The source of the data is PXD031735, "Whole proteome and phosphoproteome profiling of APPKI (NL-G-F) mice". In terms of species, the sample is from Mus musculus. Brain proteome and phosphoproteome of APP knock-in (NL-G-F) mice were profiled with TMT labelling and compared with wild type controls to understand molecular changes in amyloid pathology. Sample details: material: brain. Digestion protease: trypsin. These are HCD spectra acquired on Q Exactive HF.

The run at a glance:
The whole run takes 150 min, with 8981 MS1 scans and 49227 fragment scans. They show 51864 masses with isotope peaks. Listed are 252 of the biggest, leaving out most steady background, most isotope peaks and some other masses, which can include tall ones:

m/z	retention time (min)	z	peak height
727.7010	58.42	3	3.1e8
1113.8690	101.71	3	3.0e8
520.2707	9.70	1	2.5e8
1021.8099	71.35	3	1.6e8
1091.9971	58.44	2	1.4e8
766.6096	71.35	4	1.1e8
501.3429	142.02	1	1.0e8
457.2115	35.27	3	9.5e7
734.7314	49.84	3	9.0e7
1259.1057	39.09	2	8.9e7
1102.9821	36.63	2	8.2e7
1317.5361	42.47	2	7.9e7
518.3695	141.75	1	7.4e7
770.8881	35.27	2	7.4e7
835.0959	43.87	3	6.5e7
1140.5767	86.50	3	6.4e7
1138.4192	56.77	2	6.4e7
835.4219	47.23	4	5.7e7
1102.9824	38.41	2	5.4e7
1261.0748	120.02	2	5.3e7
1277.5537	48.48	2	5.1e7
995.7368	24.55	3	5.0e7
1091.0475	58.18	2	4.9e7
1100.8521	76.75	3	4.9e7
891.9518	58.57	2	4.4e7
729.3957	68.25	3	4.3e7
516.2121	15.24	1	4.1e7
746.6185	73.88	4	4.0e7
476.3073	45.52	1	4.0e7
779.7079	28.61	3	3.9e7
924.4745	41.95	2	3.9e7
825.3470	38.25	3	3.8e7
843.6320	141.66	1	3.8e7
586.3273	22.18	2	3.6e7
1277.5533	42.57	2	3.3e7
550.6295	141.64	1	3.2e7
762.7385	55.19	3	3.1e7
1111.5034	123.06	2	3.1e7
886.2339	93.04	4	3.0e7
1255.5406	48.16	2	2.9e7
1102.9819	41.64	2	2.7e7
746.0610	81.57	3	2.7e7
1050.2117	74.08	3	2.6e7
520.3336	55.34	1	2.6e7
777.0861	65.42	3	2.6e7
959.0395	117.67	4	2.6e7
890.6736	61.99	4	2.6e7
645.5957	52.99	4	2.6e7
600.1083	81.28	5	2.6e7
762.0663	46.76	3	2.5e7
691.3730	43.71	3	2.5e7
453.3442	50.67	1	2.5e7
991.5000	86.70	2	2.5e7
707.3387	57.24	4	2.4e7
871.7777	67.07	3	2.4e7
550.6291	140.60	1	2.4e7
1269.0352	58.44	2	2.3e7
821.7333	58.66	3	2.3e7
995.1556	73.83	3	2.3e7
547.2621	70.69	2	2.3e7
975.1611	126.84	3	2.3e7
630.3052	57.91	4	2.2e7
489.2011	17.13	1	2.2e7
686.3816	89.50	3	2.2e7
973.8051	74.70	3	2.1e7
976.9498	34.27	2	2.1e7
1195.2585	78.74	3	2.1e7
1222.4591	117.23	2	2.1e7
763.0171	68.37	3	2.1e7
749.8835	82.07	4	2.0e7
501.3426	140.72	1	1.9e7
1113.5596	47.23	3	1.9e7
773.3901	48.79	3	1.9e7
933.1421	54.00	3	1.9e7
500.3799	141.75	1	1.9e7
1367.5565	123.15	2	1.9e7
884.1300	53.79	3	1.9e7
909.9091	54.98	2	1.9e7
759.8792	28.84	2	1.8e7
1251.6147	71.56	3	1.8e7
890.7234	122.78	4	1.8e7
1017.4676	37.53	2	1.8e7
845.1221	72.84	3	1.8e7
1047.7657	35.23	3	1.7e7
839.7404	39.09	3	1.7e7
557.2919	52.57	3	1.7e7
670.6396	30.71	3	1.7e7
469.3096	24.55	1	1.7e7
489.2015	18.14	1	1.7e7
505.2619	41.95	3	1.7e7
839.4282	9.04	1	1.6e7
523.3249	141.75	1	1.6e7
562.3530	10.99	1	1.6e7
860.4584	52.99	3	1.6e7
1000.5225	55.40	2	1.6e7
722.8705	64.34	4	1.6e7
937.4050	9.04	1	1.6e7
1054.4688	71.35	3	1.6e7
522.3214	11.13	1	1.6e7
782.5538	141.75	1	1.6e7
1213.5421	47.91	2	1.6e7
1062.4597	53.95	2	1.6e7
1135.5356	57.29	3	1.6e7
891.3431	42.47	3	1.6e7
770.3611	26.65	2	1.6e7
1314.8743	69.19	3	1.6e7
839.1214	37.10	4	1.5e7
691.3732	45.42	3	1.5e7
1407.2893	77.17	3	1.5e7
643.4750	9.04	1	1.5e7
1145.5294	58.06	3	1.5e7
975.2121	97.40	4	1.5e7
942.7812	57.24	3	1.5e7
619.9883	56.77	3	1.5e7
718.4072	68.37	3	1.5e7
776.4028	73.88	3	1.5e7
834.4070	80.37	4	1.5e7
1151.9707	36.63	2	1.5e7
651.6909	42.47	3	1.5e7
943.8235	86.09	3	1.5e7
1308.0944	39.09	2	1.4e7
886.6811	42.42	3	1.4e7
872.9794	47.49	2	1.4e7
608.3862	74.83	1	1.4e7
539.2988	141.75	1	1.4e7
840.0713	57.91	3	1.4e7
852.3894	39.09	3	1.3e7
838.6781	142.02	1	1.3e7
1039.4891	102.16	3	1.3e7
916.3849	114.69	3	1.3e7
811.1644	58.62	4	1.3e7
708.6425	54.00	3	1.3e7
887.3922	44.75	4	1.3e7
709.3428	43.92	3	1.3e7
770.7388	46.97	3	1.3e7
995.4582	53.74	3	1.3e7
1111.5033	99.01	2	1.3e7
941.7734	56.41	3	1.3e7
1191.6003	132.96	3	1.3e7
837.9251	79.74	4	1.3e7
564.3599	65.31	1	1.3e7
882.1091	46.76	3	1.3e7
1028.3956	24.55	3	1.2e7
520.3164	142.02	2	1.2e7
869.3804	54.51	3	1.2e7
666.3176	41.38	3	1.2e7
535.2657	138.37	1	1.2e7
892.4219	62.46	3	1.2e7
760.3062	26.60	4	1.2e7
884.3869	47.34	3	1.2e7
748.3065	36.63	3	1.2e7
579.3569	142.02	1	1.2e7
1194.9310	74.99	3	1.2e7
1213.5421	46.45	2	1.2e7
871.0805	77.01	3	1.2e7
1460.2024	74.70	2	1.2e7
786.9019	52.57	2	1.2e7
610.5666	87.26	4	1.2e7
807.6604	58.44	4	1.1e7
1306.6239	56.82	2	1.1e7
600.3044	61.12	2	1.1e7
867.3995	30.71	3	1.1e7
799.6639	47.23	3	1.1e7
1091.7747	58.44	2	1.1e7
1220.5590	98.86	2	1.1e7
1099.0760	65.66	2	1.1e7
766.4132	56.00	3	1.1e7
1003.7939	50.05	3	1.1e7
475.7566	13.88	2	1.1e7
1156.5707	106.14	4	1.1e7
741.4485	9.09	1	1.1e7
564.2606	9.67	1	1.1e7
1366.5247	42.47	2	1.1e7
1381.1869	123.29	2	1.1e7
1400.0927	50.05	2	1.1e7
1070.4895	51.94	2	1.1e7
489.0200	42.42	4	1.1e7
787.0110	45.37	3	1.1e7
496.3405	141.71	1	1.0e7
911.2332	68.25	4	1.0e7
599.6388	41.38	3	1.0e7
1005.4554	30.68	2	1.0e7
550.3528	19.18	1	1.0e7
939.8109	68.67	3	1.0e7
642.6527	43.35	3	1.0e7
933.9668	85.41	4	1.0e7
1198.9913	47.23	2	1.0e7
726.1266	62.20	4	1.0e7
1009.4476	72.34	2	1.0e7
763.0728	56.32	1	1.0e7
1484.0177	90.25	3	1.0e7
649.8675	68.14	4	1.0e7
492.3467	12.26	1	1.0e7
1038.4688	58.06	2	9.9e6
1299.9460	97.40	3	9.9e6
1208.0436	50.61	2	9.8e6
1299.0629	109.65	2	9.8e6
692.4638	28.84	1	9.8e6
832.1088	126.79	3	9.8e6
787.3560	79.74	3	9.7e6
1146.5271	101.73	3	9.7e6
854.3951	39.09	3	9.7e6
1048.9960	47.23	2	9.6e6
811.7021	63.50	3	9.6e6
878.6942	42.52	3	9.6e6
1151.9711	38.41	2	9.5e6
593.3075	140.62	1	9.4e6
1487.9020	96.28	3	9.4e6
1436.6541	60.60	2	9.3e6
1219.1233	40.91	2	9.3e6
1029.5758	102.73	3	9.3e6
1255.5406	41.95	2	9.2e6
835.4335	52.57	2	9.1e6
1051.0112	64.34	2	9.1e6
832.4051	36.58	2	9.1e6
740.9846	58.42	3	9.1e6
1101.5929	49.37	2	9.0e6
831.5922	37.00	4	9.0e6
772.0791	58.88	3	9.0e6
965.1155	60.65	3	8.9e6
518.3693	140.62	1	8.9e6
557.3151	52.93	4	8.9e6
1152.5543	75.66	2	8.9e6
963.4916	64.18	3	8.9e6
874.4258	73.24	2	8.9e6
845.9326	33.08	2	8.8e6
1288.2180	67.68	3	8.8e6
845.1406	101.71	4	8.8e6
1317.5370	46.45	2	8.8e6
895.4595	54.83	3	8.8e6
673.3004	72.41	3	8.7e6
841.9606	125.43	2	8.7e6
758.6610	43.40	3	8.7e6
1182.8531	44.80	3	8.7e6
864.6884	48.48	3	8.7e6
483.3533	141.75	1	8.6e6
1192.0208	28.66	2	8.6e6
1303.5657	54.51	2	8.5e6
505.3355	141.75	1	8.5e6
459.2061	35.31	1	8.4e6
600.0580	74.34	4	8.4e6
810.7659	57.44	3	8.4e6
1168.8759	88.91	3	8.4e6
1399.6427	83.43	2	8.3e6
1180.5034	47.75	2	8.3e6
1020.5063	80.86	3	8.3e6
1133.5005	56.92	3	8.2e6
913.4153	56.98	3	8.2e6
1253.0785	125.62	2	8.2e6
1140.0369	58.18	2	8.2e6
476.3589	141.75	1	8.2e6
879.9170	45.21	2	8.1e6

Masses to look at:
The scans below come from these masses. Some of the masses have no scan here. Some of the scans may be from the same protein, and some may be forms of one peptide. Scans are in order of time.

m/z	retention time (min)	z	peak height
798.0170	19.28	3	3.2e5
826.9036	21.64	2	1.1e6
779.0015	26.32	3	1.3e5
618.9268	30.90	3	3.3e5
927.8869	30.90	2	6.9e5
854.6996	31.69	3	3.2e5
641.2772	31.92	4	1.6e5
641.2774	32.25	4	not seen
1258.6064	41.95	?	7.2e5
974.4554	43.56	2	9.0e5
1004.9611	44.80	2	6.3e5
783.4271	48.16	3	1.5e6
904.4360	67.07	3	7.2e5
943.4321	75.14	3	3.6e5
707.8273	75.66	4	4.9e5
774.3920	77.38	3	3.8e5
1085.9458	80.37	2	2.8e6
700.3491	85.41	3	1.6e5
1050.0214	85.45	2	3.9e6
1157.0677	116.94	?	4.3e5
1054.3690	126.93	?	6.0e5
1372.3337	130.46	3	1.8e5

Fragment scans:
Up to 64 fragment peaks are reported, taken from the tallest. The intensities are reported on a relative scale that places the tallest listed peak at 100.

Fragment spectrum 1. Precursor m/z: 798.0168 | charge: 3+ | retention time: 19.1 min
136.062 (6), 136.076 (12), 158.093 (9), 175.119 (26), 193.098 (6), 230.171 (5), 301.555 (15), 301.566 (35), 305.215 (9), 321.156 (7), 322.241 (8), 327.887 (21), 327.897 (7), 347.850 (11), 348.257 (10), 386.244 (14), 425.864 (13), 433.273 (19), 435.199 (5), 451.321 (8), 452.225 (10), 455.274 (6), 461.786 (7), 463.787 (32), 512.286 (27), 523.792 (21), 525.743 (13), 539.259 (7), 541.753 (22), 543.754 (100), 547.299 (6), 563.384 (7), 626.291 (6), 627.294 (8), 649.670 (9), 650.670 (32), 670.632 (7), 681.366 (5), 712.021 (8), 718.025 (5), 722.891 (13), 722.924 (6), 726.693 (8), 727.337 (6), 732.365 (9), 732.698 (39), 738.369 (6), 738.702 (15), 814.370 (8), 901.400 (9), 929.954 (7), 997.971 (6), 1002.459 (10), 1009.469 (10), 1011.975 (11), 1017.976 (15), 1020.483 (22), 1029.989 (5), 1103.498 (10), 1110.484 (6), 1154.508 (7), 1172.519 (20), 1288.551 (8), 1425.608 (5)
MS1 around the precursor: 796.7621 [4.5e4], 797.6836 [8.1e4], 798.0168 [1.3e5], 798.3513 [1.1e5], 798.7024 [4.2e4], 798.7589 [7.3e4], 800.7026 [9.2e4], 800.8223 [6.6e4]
What each peak is: y1 +R 175.119, y4 +GGY 452.225, y5 +S 539.259, y6 +S 626.291, y7 +T 727.337, y8 +S 814.370, y9 +S 901.400, y10 +T 1002.459, y11 +T 1103.498, b1 +[+304.2071]-Q 433.273, y1-NH3 158.093, y2-NH3 321.156, y4-NH3 435.199, y12-H3PO4 1172.519, b4-H3PO4^2+ 386.244, imm. Y 136.076, tag ion 305.215, y6 iso1 627.294
Candidate sequences:
  [+304.2071]-QIS[+79.9663]RHNS[+79.9663]TTSSTSSGGYR selected as M+2, leaning
  [+304.2071]-QIS[+79.9663]RHNST[+79.9663]TSSTSSGGYR selected as M+2, doubtful
Localization is not certain.
Protein: Abl interactor 1 (Abi1, Q8CBW3)

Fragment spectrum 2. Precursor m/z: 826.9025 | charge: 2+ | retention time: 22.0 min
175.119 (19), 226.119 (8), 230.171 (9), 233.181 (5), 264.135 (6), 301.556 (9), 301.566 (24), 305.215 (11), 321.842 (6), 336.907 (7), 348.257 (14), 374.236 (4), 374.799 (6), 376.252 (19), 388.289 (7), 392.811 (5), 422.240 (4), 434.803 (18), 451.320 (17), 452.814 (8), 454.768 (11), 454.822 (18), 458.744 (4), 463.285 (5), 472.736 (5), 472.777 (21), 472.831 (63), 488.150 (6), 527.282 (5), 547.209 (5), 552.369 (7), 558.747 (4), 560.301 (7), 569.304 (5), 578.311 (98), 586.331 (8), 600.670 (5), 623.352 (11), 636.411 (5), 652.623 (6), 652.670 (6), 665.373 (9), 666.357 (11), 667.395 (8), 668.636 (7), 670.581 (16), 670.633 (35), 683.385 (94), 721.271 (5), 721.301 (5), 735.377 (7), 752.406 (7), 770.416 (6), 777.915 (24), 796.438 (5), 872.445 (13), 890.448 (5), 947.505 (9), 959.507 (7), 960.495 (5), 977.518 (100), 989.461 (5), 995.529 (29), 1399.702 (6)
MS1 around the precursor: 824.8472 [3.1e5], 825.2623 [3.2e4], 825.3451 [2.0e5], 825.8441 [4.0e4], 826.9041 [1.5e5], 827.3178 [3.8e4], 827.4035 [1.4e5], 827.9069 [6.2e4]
What each peak is: y1 +R 175.119, y5 586.331, y6 +P 683.385, b1 +[+304.2071]-A 376.252, b2 +S 463.285, b3 +D 578.311, y5-NH3 569.304, y6-H2O 665.373, y6-NH3 666.357, y7-H3PO4 752.406, y9-H3PO4 977.518, b3-H2O 560.301, b6-H3PO4 872.445, a1 348.257, prec-H3PO4^2+ 777.915, internal PQ 226.119, internal PPQV 422.240, tag ion 305.215
Candidate sequences:
  [+304.2071]-ASDPQS[+79.9663]PPQVSR, confident
Protein: Serine/threonine-protein kinase TAO1 (Taok1, Q5F2E8)

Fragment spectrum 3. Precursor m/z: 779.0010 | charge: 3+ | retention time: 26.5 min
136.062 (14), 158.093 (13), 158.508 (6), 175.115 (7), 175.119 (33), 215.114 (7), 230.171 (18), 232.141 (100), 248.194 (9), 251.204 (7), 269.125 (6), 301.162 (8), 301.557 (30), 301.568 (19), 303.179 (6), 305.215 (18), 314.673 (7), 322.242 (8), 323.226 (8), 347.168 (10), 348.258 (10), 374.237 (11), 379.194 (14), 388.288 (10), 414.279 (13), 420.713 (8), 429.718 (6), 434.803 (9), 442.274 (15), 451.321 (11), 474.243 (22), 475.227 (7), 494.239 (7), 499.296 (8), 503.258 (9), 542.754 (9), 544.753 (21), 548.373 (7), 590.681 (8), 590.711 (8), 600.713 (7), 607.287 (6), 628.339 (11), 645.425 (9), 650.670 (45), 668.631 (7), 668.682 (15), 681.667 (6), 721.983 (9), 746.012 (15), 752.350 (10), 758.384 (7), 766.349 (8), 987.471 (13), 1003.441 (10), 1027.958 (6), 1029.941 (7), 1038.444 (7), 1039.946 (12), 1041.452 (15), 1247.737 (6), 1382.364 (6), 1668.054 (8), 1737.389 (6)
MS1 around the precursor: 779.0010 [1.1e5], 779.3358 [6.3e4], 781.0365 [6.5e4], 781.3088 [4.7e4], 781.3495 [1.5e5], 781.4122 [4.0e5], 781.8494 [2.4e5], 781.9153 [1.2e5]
What each peak is: y1 +R 175.119, y2 +G 232.141, y3 +N[+0.9840] 347.168, y5 +GA 475.227, b1 +[+304.2071]-H 442.274, b2 +G 499.296, b3 +E 628.339, b3^2+ 314.673, b4^2+ +E 379.194, b5^2+ +T 429.718, b6 +E 987.471, b6^2+ 494.239, y1-NH3 158.093, y2-NH3 215.114, b5-H2O^2+ 420.713, b15-H3PO4^2+ 1003.441, a1 414.279, tag ion 305.215
Candidate sequences:
  [+304.2071]-HGEETEEERS[+79.9663]YEGAN[+0.9840]GR, fairly confident
Protein: Secretogranin-1 (Chgb, P16014)

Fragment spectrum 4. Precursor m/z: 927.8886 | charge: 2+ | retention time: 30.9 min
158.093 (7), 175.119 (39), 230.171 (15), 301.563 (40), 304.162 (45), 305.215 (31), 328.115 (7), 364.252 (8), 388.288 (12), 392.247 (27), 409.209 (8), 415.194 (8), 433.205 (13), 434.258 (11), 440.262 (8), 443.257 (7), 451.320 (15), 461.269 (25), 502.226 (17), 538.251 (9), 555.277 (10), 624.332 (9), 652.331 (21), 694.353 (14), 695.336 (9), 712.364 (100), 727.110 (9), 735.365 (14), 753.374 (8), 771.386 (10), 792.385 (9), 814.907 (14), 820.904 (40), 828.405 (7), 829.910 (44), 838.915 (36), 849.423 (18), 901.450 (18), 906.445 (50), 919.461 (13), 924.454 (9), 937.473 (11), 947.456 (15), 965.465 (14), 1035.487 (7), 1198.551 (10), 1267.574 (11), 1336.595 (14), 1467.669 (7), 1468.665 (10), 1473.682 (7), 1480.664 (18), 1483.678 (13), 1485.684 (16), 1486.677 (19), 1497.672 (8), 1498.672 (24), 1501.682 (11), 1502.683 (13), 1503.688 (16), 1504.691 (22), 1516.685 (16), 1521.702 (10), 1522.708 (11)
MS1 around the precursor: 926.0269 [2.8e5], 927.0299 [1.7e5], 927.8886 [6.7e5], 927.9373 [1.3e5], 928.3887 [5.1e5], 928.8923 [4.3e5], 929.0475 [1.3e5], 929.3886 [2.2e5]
What each peak is: y1 +R 175.119, y2 +E 304.162, y3 +E 433.205, b1 +[+304.2071]-S 392.247, y1-NH3 158.093, y3-H2O 415.194, y4-H3PO4 502.226, y6-H3PO4 712.364, y7-H3PO4 849.423, y8-H3PO4 906.445, y9-H3PO4 1035.487, y10-H3PO4 1198.551, b2-H3PO4 461.269, b3-H3PO4 624.332, b4-H3PO4 753.374, b6-H3PO4 947.456, a1 364.252, tag ion 305.215
Candidate sequences:
  [+304.2071]-SS[+79.9663]YEGHPLS[+79.9663]EER, confident
Protein: Secretogranin-1 (Chgb, P16014)

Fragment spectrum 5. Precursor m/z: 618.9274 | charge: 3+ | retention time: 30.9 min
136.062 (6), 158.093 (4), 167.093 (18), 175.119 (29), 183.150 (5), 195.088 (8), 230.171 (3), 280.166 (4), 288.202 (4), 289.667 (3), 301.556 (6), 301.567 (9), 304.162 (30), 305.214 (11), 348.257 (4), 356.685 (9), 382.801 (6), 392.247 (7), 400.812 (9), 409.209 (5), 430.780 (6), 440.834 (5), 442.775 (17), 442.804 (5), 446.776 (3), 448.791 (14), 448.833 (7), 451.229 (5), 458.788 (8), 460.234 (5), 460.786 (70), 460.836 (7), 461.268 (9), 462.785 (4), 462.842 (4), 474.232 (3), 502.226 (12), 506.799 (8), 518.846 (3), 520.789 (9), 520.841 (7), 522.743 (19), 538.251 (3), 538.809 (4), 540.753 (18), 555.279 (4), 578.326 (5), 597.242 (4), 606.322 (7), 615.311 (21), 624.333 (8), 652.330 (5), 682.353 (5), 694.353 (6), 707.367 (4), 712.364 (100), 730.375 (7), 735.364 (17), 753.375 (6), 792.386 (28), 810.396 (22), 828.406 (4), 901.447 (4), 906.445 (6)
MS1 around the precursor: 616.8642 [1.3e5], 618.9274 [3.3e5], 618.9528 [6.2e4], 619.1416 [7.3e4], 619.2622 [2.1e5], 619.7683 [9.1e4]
Same neutral mass as scan 4, at another charge and at about the same time. Recurring here: scan 4's b1, y1 and y2.
What each peak is: y1 +R 175.119, y2 +E 304.162, b1 +[+304.2071]-S 392.247, y1-NH3 158.093, y4-H3PO4 502.226, y5-H3PO4 615.311, y6-H3PO4 712.364, y6-H3PO4^2+ 356.685, y8-H3PO4 906.445, b2-H3PO4 461.268, b3-H3PO4 624.333, b4-H3PO4 753.375, b5-H3PO4 810.396, b6-H3PO4^2+ 474.232, tag ion 305.214
Candidate sequences:
  [+304.2071]-SS[+79.9663]YEGHPLS[+79.9663]EER, fairly confident
Protein: Secretogranin-1 (Chgb, P16014)

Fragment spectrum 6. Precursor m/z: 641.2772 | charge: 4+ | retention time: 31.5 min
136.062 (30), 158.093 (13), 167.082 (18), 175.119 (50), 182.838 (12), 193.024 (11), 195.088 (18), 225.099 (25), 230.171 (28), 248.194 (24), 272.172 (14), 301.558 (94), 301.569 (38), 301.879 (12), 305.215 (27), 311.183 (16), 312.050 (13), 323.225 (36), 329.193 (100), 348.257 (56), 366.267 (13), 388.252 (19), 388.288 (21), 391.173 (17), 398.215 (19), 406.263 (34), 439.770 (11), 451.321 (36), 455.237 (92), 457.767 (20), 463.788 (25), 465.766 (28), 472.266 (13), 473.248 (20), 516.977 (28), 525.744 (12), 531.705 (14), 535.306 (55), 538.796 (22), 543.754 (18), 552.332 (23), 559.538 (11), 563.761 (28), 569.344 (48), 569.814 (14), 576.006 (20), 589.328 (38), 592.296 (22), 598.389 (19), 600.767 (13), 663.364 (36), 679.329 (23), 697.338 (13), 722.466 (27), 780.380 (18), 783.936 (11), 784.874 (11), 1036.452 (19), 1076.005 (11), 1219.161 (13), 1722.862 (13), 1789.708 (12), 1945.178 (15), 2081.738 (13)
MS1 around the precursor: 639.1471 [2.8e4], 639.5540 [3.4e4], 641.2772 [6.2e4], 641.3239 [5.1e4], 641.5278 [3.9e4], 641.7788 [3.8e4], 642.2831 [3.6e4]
What each peak is: y1 +R 175.119, y3 +PG 329.193, b1 +[+304.2071]-T 406.263, b2 +E 535.306, b3 +Q 663.364, y1-NH3 158.093, y3-H2O 311.183, y4-H3PO4 398.215, y5-H3PO4 455.237, y6-H3PO4 592.296, y7-H3PO4 679.329, y10-H3PO4 1036.452, tag ion 305.215
Candidate sequences:
  [+304.2071]-TEQLS[+79.9663]PSHYNDQSHGS[+79.9663]PGR selected as M+1, leaning
  [+304.2071]-TEQLSPSHY[+79.9663]NDQSHGS[+79.9663]PGR selected as M+1, doubtful
  [+304.2071]-TEQLSPS[+79.9663]HYNDQSHGS[+79.9663]PGR selected as M+1, doubtful
Localization is not certain.
Protein: Transcription factor SOX-8 (Sox8, Q04886)

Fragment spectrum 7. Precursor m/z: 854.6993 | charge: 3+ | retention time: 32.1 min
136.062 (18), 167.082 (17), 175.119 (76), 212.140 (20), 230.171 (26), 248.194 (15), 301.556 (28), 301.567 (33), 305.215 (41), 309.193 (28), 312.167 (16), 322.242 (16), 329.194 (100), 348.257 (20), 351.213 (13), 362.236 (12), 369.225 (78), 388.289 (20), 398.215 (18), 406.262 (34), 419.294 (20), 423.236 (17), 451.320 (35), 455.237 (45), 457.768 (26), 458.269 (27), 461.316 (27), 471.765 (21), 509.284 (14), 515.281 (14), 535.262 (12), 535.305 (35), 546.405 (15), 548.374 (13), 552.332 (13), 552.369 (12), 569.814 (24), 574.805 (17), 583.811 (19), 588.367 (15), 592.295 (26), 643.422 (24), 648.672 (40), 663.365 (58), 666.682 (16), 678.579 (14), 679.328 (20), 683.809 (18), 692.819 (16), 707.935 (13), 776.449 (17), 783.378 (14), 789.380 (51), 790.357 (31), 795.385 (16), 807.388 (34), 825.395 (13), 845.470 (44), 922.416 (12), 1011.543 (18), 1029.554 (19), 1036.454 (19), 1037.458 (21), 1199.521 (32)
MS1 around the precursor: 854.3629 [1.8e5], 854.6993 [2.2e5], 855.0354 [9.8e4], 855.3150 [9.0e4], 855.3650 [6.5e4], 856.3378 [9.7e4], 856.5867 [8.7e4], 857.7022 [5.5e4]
What each peak is: y1 +R 175.119, y3 +PG 329.194, b1 +[+304.2071]-T 406.262, b2 +E 535.305, b3 +Q 663.365, b4 +L 776.449, y3-NH3 312.167, y4-H3PO4 398.215, y5-H3PO4 455.237, y6-H3PO4 592.295, y7-H3PO4 679.328, y8-H3PO4 807.388, y9-H3PO4 922.416, y10-H3PO4 1036.454, y11-H3PO4 1199.521, b5-H3PO4 845.470, b7-H3PO4 1029.554, b8-H3PO4^2+ 583.811, tag ion 305.215, y10-H3PO4 iso1 1037.458
Candidate sequences:
  [+304.2071]-TEQLS[+79.9663]PSHYNDQSHGS[+79.9663]PGR selected as M+1, fairly confident
Protein: Transcription factor SOX-8 (Sox8, Q04886)

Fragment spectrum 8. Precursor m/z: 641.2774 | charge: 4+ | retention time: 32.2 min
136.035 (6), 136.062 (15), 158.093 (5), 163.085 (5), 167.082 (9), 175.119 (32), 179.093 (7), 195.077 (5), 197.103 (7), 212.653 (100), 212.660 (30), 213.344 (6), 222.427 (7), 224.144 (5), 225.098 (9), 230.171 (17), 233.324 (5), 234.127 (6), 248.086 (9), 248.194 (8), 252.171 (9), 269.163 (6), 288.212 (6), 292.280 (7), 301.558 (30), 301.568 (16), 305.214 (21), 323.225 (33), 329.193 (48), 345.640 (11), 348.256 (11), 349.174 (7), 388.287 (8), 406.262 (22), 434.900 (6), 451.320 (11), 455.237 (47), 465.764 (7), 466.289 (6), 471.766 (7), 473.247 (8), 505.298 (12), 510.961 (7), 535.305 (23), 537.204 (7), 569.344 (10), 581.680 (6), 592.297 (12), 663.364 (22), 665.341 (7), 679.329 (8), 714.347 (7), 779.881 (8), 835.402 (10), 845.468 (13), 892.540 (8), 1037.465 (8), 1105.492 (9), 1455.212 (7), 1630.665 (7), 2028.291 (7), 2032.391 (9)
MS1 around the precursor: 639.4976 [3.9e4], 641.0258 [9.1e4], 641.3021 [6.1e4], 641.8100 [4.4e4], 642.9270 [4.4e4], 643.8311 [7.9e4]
What each peak is: y1 +R 175.119, y3 +PG 329.193, y6^2+ +HGS[+79.9663] 345.640, b1 +[+304.2071]-T 406.262, b2 +E 535.305, b3 +Q 663.364, y1-NH3 158.093, y5-H3PO4 455.237, y6-H3PO4 592.297, y7-H3PO4 679.329, b5-H3PO4 845.468, b9-H3PO4^2+ 665.341, b11-H3PO4^2+ 779.881, tag ion 305.214
Candidate sequences:
  [+304.2071]-TEQLS[+79.9663]PSHYNDQSHGS[+79.9663]PGR selected as M+1, fairly confident
Protein: Transcription factor SOX-8 (Sox8, Q04886)

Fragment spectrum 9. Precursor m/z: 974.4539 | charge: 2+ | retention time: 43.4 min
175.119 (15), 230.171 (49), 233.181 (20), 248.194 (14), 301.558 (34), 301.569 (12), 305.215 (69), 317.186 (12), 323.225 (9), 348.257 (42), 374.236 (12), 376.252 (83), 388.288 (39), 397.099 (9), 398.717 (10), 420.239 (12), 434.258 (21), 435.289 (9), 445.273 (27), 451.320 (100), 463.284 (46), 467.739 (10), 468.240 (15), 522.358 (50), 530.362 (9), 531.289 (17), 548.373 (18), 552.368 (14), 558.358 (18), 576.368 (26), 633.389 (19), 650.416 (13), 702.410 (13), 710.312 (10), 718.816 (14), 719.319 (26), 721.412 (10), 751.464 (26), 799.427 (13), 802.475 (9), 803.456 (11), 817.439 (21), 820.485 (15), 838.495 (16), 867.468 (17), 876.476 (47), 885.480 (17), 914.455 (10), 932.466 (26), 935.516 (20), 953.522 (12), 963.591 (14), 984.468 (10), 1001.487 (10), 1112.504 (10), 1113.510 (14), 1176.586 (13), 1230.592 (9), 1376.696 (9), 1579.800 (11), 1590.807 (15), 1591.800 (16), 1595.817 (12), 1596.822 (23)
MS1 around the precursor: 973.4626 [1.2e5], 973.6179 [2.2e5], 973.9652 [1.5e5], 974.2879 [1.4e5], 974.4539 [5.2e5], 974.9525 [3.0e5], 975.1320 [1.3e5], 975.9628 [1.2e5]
What each peak is: y1 +K[+304.2071] 451.320, y2 +A 522.358, y3 +Q 650.416, y4 +T 751.464, b1 +[+304.2071]-A 376.252, b2 +S 463.284, b3 +L 576.368, b4 +G 633.389, y5-H3PO4 820.485, y6-H3PO4 935.516, b2-H2O 445.273, b3-H2O 558.358, b5-H3PO4 702.410, b6-H3PO4 817.439, b7-H3PO4 932.466, a1 348.257, a2 435.289, a3 548.373, tag ion 305.215
Candidate sequences:
  [+304.2071]-ASLGS[+79.9663]DDS[+79.9663]TQAK[+304.2071], confident
Protein: Adenylate cyclase type 9 (Adcy9, P51830)

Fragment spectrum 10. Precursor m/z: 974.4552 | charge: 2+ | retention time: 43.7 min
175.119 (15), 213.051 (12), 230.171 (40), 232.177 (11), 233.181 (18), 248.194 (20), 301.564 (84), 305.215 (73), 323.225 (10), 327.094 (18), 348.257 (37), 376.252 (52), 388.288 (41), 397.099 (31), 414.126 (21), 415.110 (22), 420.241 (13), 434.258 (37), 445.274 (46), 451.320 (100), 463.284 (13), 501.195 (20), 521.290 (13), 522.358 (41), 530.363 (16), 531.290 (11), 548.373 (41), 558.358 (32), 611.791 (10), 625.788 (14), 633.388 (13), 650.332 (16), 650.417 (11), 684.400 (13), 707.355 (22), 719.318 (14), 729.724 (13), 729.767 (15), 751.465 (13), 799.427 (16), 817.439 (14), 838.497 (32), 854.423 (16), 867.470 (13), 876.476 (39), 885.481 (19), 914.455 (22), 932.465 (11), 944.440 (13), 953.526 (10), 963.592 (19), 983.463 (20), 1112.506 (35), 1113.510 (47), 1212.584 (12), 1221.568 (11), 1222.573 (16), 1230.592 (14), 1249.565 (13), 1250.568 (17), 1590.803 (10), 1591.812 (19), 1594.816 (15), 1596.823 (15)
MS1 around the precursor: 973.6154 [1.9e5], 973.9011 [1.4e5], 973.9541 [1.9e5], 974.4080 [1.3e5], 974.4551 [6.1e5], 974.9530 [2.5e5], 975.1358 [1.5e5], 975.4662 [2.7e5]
What each peak is: y1 +K[+304.2071] 451.320, y2 +A 522.358, y3 +Q 650.417, y4 +T 751.465, b1 +[+304.2071]-A 376.252, b2 +S 463.284, b4 +LG 633.388, b2-H2O 445.274, b3-H2O 558.358, b6-H3PO4 817.439, b7-H3PO4 932.465, a1 348.257, a3 548.373, tag ion 305.215
Candidate sequences:
  [+304.2071]-ASLGS[+79.9663]DDS[+79.9663]TQAK[+304.2071], tentative
  [+304.2071]-AS[+79.9663]LGS[+79.9663]DDSTQAK[+304.2071], doubtful
  [+304.2071]-AS[+79.9663]LGSDDS[+79.9663]TQAK[+304.2071], doubtful
Localization is not certain.
Protein: Adenylate cyclase type 9 (Adcy9, P51830)

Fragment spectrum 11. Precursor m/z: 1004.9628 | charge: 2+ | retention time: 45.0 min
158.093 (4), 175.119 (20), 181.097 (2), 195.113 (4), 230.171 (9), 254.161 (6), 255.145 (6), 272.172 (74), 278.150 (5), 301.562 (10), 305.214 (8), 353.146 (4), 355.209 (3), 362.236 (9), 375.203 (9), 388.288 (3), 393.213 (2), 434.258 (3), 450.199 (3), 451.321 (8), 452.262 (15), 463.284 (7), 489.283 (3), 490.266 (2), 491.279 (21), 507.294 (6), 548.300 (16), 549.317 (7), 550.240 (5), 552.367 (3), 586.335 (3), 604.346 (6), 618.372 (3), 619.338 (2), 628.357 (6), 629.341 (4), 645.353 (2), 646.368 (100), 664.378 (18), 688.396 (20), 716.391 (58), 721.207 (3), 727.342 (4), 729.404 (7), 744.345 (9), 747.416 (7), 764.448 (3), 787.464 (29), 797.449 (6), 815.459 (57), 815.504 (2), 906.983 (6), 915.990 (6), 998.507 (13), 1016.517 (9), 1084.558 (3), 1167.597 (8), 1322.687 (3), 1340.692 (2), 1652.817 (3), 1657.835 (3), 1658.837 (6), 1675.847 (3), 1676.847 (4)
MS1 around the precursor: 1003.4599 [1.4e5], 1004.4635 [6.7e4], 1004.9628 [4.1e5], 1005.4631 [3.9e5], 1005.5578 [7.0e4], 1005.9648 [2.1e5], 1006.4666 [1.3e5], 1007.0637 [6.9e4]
What each peak is: y1 +R 175.119, y2 +P 272.172, y4 +PT[+79.9663] 550.240, y6 +PP 744.345, b1 +[+304.2071]-G 362.236, b2 +E 491.279, b3 +G 548.300, b4 +P 645.353, b5 +A 716.391, b6 +V 815.459, b9 +PGD 1084.558, y1-NH3 158.093, y2-H2O 254.161, y2-NH3 255.145, y3-H3PO4 355.209, y4-H3PO4 452.262, y5-H3PO4 549.317, y6-H3PO4 646.368, b6-H2O 797.449, b10-H3PO4 1167.597, a2 463.284, a5 688.396, a6 787.464, internal PP 195.113, tag ion 305.214
Candidate sequences:
  [+304.2071]-GEGPAVPGDT[+79.9663]PPPT[+79.9663]PR, confident
Protein: Liprin-alpha-3 (Ppfia3, P60469)

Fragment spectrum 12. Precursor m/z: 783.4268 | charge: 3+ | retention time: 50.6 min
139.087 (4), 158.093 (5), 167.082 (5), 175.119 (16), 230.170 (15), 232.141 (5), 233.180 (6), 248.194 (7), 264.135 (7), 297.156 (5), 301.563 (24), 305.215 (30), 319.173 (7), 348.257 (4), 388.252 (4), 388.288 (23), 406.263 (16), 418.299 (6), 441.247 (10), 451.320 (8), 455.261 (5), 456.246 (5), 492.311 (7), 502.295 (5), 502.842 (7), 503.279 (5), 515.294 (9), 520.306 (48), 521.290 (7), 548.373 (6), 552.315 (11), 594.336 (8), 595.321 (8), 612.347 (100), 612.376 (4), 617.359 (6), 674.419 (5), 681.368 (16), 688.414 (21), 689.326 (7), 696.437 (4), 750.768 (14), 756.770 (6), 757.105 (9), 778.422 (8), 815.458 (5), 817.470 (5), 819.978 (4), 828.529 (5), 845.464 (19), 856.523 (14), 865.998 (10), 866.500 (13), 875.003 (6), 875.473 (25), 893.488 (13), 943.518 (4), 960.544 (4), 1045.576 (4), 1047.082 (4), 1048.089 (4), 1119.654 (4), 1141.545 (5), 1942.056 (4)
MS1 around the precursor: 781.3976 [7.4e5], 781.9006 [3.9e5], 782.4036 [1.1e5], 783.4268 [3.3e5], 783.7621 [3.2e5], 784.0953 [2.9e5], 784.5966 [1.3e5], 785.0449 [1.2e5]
What each peak is: y1 +R 175.119, y2 +G 232.141, y3 +S 319.173, y5 +PV 515.294, y6 +P 612.347, b1 +[+304.2071]-T 406.263, b2 +N 520.306, b3 +P 617.359, b5 +PT 815.458, b6 +Q 943.518, b7^2+ +K[+304.2071] 688.414, y1-NH3 158.093, y6-H2O 594.336, y6-NH3 595.321, y7-H3PO4 681.368, y8-H3PO4 778.422, y9-H3PO4 875.473, y13-H3PO4^2+ 817.470, y14-H3PO4^2+ 865.998, b2-H2O 502.295, b2-NH3 503.279, b10-H3PO4^2+ 819.978, a2 492.311, prec-H3PO4^3+ 750.768, internal PPTQK[+304.2071] 856.523, tag ion 305.215, y14-H3PO4^2+ iso1 866.500
Candidate sequences:
  [+304.2071]-TNPPTQK[+304.2071]PPS[+79.9663]PPVSGR, confident
Protein: Abl interactor 1 (Abi1, Q8CBW3)

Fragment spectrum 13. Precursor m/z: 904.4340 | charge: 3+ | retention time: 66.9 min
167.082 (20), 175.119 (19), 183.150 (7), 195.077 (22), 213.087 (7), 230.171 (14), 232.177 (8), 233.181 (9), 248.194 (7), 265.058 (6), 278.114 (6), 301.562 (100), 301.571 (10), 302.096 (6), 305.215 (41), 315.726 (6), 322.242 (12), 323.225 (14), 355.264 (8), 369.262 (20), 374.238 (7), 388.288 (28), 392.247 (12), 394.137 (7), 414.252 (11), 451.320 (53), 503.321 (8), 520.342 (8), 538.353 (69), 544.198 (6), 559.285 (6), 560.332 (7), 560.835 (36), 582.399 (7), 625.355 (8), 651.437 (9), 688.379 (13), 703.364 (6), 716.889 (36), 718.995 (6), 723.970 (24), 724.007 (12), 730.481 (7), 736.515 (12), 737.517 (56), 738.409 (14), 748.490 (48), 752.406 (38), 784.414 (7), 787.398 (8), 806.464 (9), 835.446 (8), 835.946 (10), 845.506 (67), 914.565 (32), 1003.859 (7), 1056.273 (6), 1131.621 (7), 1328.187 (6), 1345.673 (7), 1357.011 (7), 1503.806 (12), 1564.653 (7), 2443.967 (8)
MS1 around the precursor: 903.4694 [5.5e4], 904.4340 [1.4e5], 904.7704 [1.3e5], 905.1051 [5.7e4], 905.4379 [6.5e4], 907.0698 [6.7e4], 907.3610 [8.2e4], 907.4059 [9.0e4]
What each peak is: none
Candidate sequences: unidentified

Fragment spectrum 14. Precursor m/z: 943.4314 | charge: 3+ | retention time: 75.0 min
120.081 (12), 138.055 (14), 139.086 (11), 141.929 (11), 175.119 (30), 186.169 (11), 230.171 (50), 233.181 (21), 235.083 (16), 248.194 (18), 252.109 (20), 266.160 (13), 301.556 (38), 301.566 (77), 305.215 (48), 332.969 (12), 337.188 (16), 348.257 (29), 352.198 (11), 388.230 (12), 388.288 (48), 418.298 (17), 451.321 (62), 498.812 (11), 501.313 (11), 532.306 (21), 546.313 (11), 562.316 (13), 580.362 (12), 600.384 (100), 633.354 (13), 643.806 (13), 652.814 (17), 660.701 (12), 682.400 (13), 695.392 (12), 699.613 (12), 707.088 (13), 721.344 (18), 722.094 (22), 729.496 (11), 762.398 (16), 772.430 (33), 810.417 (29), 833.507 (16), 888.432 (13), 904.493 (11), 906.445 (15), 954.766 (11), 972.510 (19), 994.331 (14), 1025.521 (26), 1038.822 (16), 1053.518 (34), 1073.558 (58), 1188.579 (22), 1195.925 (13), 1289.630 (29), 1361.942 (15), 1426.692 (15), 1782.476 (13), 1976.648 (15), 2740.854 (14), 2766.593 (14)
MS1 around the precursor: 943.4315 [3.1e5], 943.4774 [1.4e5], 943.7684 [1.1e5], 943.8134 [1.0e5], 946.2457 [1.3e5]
What each peak is: y1 +R 175.119, y4 +AAA 388.230, y5 +L 501.313, y6 +V 600.384, y8 +GD 772.430, y10 +AE 972.510, y11 +T 1073.558, y12 +D 1188.579, y13 +T 1289.630, y14 +H 1426.692, b3-H3PO4 532.306, b4-H3PO4 633.354, b5-H3PO4 762.398, b7-H3PO4 906.445, b8-H3PO4 1053.518, b10-H3PO4^2+ 652.814, b11-H3PO4^2+ 721.344, imm. F 120.081, tag ion 305.215
Candidate sequences:
  [+304.2071]-SAS[+79.9663]TESGFHNHTDTAEGDVLAAAR, tentative
  [+304.2071]-S[+79.9663]ASTESGFHNHTDTAEGDVLAAAR, tentative
  [+304.2071]-SAST[+79.9663]ESGFHNHTDTAEGDVLAAAR, doubtful
  [+304.2071]-SASTES[+79.9663]GFHNHTDTAEGDVLAAAR, doubtful
Localization is not certain.
Protein: Amyloid-beta A4 precursor protein-binding family A member 1 (Apba1, B2RUJ5)

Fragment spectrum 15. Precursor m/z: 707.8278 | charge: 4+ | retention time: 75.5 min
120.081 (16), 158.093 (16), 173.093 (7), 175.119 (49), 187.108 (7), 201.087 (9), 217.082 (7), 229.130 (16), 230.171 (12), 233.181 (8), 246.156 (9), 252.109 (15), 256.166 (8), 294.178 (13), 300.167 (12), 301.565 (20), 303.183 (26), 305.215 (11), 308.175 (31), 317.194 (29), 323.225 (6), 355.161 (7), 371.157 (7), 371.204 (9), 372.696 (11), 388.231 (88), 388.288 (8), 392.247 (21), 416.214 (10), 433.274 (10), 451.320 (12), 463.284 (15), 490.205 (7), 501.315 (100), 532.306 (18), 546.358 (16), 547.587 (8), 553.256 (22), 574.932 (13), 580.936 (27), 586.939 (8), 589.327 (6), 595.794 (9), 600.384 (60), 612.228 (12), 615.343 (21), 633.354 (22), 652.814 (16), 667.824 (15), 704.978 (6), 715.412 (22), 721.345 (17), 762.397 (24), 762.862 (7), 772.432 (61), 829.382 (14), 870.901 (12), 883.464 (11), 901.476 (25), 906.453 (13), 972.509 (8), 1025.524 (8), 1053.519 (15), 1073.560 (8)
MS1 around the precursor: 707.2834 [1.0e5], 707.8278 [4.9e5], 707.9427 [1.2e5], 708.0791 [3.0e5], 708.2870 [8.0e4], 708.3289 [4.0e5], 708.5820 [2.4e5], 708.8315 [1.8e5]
What each peak is: y1 +R 175.119, y2 +A 246.156, y3 +A 317.194, y4 +A 388.231, y5 +L 501.315, y6 +V 600.384, y7 +D 715.412, y8 +G 772.432, y9 +E 901.476, y10 +A 972.509, y11 +T 1073.560, b1 +[+304.2071]-S 392.247, b2 +A 463.284, y1-NH3 158.093, y2-NH3 229.130, y3-NH3 300.167, y4-NH3 371.204, y9-H2O 883.464, b3-H3PO4 532.306, b4-H3PO4 633.354, b5-H3PO4 762.397, b7-H3PO4 906.453, b8-H3PO4 1053.519, b9-H3PO4^2+ 595.794, b10-H3PO4^2+ 652.814, b11-H3PO4^2+ 721.345, b13-H3PO4^2+ 829.382, internal TA 173.093, internal AE 201.087, internal ES 217.082, internal HN 252.109, internal LAA 256.166, imm. F 120.081, tag ion 305.215
Candidate sequences:
  [+304.2071]-SAS[+79.9663]TESGFHNHTDTAEGDVLAAAR, leaning
  [+304.2071]-SAST[+79.9663]ESGFHNHTDTAEGDVLAAAR, doubtful
  [+304.2071]-SASTES[+79.9663]GFHNHTDTAEGDVLAAAR, doubtful
Localization is not certain.
Protein: Amyloid-beta A4 precursor protein-binding family A member 1 (Apba1, B2RUJ5)

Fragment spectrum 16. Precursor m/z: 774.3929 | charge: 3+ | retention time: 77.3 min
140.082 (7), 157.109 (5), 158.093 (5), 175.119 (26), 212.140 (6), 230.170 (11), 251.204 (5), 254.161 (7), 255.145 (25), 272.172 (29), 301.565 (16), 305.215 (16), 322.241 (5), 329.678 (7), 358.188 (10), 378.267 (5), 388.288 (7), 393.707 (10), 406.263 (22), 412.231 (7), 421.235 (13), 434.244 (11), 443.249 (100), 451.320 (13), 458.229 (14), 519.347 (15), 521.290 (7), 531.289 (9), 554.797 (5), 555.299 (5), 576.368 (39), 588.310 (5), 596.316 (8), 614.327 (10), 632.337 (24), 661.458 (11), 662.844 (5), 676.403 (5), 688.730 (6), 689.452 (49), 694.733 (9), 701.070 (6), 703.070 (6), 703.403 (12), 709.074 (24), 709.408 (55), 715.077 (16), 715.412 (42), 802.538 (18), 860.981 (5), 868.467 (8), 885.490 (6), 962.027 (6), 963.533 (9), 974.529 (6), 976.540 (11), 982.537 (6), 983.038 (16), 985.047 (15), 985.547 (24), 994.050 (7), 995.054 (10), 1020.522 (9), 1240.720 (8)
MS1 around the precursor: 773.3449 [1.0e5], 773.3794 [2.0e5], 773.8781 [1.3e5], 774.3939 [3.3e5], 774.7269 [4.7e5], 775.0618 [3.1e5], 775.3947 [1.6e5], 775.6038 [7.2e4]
What each peak is: y1 +R 175.119, y2 +P 272.172, y5 +TGT 531.289, y6 +T 632.337, y8 +PR 885.490, y8^2+ 443.249, b1 +[+304.2071]-T 406.263, b2 +L 519.347, b3 +G 576.368, b4 +I 689.452, b5 +I 802.538, y1-H2O 157.109, y1-NH3 158.093, y2-H2O 254.161, y2-NH3 255.145, y4-H2O 412.231, y6-H2O 614.327, y8-NH3 868.467, y8-H2O^2+ 434.244, a1 378.267, a4 661.458, tag ion 305.215
Candidate sequences:
  [+304.2071]-TLGIIS[+79.9663]QAST[+79.9663]PRTTGTPR, tentative
  [+304.2071]-TLGIISQAS[+79.9663]T[+79.9663]PRTTGTPR, doubtful
  [+304.2071]-TLGIIS[+79.9663]QAS[+79.9663]TPRTTGTPR, doubtful
Localization is not certain.
Protein: Dematin (Dmtn, Q9WV69)

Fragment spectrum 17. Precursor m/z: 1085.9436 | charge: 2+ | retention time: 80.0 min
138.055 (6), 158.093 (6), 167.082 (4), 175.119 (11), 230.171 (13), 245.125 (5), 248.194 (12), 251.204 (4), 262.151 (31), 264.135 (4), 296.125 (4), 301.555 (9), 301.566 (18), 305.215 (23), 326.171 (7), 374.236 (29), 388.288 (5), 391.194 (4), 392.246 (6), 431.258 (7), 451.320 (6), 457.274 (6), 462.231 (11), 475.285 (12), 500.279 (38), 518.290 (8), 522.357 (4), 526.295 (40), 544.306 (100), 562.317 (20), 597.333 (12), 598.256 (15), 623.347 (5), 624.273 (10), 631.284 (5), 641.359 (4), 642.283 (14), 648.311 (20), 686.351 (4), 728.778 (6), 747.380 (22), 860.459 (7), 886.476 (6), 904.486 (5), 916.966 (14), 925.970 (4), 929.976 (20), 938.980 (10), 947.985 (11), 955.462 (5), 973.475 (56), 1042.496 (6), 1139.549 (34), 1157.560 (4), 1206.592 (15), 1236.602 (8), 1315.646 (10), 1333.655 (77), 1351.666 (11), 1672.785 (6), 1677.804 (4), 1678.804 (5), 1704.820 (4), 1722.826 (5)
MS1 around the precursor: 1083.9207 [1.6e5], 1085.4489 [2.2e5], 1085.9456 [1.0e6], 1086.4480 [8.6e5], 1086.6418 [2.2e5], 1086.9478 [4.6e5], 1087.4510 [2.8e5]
What each peak is: y1 +R 175.119, y2 +S 262.151, y3 +E 391.194, y4 +A 462.231, y5 +W 648.311, y6 +V 747.380, y8 +PE 973.475, b1 +[+304.2071]-S 392.246, y1-NH3 158.093, y2-NH3 245.125, y5-NH3 631.284, y8-H2O 955.462, y9-H3PO4 1042.496, y10-H3PO4 1139.549, y11-H3PO4 1236.602, y12-H3PO4 1333.655, b2-H3PO4 475.285, b3-H3PO4 642.283, internal PEV 326.171, tag ion 305.215
Candidate sequences:
  [+304.2071]-ST[+79.9663]S[+79.9663]PPPS[+79.9663]PEVWAESR, leaning
  [+304.2071]-S[+79.9663]TS[+79.9663]PPPS[+79.9663]PEVWAESR, doubtful
Localization is not certain.
Protein: Dematin (Dmtn, Q9WV69)

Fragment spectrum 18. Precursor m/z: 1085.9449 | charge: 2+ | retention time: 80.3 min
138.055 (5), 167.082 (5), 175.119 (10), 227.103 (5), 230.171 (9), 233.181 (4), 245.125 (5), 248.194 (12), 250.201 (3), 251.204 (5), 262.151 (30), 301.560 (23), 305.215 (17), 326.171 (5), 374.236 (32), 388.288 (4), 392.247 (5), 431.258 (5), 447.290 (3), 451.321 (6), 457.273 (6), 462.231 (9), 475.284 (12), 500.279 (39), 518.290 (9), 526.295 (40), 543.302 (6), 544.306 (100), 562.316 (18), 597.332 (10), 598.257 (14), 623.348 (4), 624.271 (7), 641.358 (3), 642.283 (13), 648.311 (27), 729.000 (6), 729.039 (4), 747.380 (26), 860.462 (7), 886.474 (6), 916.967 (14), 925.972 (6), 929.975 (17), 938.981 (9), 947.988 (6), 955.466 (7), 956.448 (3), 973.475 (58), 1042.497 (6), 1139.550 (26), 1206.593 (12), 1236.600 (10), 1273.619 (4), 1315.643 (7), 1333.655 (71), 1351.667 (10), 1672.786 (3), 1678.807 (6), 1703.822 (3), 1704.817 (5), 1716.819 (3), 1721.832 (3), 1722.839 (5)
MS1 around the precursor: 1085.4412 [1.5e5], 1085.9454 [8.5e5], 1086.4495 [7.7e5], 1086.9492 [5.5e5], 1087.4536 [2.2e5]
What each peak is: y1 +R 175.119, y2 +S 262.151, y4 +AE 462.231, y5 +W 648.311, y6 +V 747.380, y8 +PE 973.475, b1 +[+304.2071]-S 392.247, y2-NH3 245.125, y8-H2O 955.466, y8-NH3 956.448, y9-H3PO4 1042.497, y10-H3PO4 1139.550, y11-H3PO4 1236.600, y12-H3PO4 1333.655, b2-H3PO4 475.284, b3-H3PO4 642.283, internal PEV 326.171, tag ion 305.215
Candidate sequences:
  [+304.2071]-ST[+79.9663]S[+79.9663]PPPS[+79.9663]PEVWAESR, fairly confident
  [+304.2071]-S[+79.9663]TS[+79.9663]PPPS[+79.9663]PEVWAESR, doubtful
Localization is not certain.
Protein: Dematin (Dmtn, Q9WV69)

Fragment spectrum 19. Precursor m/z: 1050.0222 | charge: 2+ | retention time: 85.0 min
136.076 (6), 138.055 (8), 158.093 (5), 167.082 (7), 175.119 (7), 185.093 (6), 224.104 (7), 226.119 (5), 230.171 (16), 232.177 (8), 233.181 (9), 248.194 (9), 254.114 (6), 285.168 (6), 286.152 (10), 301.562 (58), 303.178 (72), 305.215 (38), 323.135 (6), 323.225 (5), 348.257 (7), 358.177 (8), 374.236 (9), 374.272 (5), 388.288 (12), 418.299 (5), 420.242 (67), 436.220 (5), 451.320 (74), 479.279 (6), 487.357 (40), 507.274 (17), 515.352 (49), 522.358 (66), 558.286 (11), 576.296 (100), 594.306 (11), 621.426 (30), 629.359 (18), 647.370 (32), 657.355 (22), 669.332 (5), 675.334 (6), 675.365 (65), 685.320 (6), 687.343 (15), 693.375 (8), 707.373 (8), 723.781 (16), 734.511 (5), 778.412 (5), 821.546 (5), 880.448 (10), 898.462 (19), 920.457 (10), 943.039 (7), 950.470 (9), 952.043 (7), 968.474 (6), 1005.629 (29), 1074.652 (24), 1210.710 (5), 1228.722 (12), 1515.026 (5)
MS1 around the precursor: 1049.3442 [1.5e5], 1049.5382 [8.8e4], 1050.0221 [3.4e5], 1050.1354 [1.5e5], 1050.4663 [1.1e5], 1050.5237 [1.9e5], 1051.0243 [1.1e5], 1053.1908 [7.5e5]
What each peak is: y1 +K[+304.2071] 451.320, y2 +A 522.358, y3 +V 621.426, y4 +I 734.511, y5 +S 821.546, y7 +PS 1005.629, b1 +[+304.2071]-D 420.242, b2 +S 507.274, y8-H3PO4 1074.652, y10-H3PO4 1228.722, b3-H3PO4 576.296, b4-H3PO4 675.365, a2 479.279, internal PS-H2O 167.082, internal PS 185.093, tag ion 305.215
Candidate sequences:
  [+304.2071]-DSS[+79.9663]VPGS[+79.9663]PSSIVAK[+304.2071], confident
Protein: Dematin (Dmtn, Q9WV69)

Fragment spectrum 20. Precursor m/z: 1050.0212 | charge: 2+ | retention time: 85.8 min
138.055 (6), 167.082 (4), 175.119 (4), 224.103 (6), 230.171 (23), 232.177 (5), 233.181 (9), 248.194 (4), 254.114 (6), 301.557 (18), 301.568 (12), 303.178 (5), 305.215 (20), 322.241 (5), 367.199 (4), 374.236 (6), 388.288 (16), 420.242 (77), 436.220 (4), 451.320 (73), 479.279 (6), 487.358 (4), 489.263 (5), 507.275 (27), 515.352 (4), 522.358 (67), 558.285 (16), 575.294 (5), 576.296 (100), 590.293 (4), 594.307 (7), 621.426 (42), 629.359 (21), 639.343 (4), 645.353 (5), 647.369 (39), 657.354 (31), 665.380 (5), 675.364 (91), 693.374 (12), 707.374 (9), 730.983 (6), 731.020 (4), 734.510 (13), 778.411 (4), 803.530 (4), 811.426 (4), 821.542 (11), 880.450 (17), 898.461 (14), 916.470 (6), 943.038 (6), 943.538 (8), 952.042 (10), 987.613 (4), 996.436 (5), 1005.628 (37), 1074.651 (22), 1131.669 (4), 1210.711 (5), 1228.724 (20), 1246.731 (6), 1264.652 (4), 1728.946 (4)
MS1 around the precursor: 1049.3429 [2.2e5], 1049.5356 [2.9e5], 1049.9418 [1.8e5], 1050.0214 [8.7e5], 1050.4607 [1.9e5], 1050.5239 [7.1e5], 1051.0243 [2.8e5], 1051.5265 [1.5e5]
Same precursor as scan 19. Recurring here: scan 19's b1, b2, y1, y2, y3, y4, y5 and y7.
What each peak is: y1 +K[+304.2071] 451.320, y2 +A 522.358, y3 +V 621.426, y4 +I 734.510, y5 +S 821.542, y7 +PS 1005.628, b1 +[+304.2071]-D 420.242, b2 +S 507.275, y5-H2O 803.530, y7-H2O 987.613, y8-H3PO4 1074.651, y9-H3PO4 1131.669, y10-H3PO4 1228.724, b2-H2O 489.263, b3-H3PO4 576.296, b4-H3PO4 675.364, b7-H3PO4 996.436, a2 479.279, tag ion 305.215
Candidate sequences:
  [+304.2071]-DSS[+79.9663]VPGS[+79.9663]PSSIVAK[+304.2071], fairly confident
Protein: Dematin (Dmtn, Q9WV69)

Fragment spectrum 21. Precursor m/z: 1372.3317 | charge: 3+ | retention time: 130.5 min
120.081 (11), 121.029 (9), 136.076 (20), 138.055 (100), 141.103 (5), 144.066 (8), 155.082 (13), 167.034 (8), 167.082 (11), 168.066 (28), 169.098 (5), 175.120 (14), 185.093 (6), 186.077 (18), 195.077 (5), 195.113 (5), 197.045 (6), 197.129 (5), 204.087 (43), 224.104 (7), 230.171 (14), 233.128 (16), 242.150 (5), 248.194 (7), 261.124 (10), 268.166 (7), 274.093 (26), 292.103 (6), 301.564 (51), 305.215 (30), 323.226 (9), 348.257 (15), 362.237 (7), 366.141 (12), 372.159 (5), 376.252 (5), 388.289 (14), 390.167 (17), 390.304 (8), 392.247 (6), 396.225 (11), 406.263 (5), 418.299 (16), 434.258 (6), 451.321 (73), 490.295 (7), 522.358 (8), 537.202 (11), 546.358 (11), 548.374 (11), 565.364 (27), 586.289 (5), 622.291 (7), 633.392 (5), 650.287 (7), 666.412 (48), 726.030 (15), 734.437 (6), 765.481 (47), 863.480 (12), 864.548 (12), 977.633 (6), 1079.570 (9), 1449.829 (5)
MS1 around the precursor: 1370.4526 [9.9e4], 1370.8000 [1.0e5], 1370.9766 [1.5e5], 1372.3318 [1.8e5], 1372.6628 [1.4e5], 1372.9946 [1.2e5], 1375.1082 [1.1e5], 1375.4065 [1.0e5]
What each peak is: y1 +K[+304.2071] 451.321, y2 +N 565.364, y3 +T 666.412, y4 +V 765.481, y5 +V 864.548, y6 +L 977.633, b1 +[+304.2071]-L 418.299, b2 +Q 546.358, b3 +S 633.392, b4 +T 734.437, b5 +E 863.480, y10-CH4SO 1449.829, b7-H3PO4 1079.570, a1 390.304, internal PGL 268.166, internal PYE-H2O 372.159, internal PYE 390.167, internal PGLQ 396.225, internal PYEM[+15.9949] 537.202, internal PYEM[+15.9949]L 650.287, imm. F 120.081, imm. Y 136.076, tag ion 305.215
Candidate sequences:
  [+304.2071]-LQSTEFS[+79.9663]PSGSEAGS[+79.9663]PGLQIYPYEM[+15.9949]LVVTNK[+304.2071] selected as M+1, tentative
  [+304.2071]-LQSTEFS[+79.9663]PS[+79.9663]GSEAGSPGLQIYPYEM[+15.9949]LVVTNK[+304.2071] selected as M+1, doubtful
  [+304.2071]-LQSTEFS[+79.9663]PSGS[+79.9663]EAGSPGLQIYPYEM[+15.9949]LVVTNK[+304.2071] selected as M+1, doubtful
  [+304.2071]-LQSTEFS[+79.9663]PSGSEAGSPGLQIYPY[+79.9663]EM[+15.9949]LVVTNK[+304.2071] selected as M+1, doubtful
Localization is not certain.
Protein: a variant or close relative of Dematin (Dmtn, Q9WV69), if the peptide is right

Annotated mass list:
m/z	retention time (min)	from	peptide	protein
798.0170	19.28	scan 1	[+304.2071]-QIS[+79.9663]RHNS[+79.9663]TTSSTSSGGYR selected as M+2 (site uncertain)	Abi1
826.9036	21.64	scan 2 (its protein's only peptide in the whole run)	[+304.2071]-ASDPQS[+79.9663]PPQVSR	Taok1 (rests on one peptide)
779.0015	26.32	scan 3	[+304.2071]-HGEETEEERS[+79.9663]YEGAN[+0.9840]GR	Chgb
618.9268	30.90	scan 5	[+304.2071]-SS[+79.9663]YEGHPLS[+79.9663]EER	Chgb
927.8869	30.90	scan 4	[+304.2071]-SS[+79.9663]YEGHPLS[+79.9663]EER	Chgb
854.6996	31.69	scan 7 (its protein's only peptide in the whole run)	[+304.2071]-TEQLS[+79.9663]PSHYNDQSHGS[+79.9663]PGR selected as M+1	Sox8 (rests on one peptide)
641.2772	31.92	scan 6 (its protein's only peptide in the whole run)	[+304.2071]-TEQLS[+79.9663]PSHYNDQSHGS[+79.9663]PGR selected as M+1 (site uncertain)	Sox8 (rests on one peptide)
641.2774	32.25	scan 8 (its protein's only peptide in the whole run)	[+304.2071]-TEQLS[+79.9663]PSHYNDQSHGS[+79.9663]PGR selected as M+1	Sox8 (rests on one peptide)
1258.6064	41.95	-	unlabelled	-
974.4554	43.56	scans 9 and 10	[+304.2071]-ASLGS[+79.9663]DDS[+79.9663]TQAK[+304.2071]	Adcy9
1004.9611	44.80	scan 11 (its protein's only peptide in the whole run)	[+304.2071]-GEGPAVPGDT[+79.9663]PPPT[+79.9663]PR	Ppfia3 (rests on one peptide)
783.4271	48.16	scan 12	[+304.2071]-TNPPTQK[+304.2071]PPS[+79.9663]PPVSGR	Abi1
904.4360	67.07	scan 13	unlabelled	-
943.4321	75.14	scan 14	[+304.2071]-SAS[+79.9663]TESGFHNHTDTAEGDVLAAAR (site uncertain)	Apba1
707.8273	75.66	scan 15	[+304.2071]-SAS[+79.9663]TESGFHNHTDTAEGDVLAAAR (site uncertain)	Apba1
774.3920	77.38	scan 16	[+304.2071]-TLGIIS[+79.9663]QAST[+79.9663]PRTTGTPR (site uncertain)	Dmtn
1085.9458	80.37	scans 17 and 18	[+304.2071]-ST[+79.9663]S[+79.9663]PPPS[+79.9663]PEVWAESR (site uncertain)	Dmtn
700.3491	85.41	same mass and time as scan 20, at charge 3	[+304.2071]-DSS[+79.9663]VPGS[+79.9663]PSSIVAK[+304.2071]	Dmtn
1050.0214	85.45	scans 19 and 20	[+304.2071]-DSS[+79.9663]VPGS[+79.9663]PSSIVAK[+304.2071]	Dmtn
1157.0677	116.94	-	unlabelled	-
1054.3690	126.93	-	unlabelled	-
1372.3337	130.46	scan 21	[+304.2071]-LQSTEFS[+79.9663]PSGSEAGS[+79.9663]PGLQIYPYEM[+15.9949]LVVTNK[+304.2071] selected as M+1 (only a guess)	a variant or close relative of Dmtn, if the peptide is right

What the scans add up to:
- Scans 1 and 12: 2 peptides of Abl interactor 1 (Abi1, Q8CBW3). These scans cover residues 174-189 and 290-307 of its 481 residues.
- Scans 3, 4 and 5: 2 peptides of Secretogranin-1 (Chgb, P16014). These scans cover residues 300-311 and 399-415 of its 677 residues.
- Scans 16, 17, 18, 19 and 20: 3 peptides of Dematin (Dmtn, Q9WV69). These scans cover residues 20-33 and 90-122 of its 405 residues. Scan 21 may belong here too.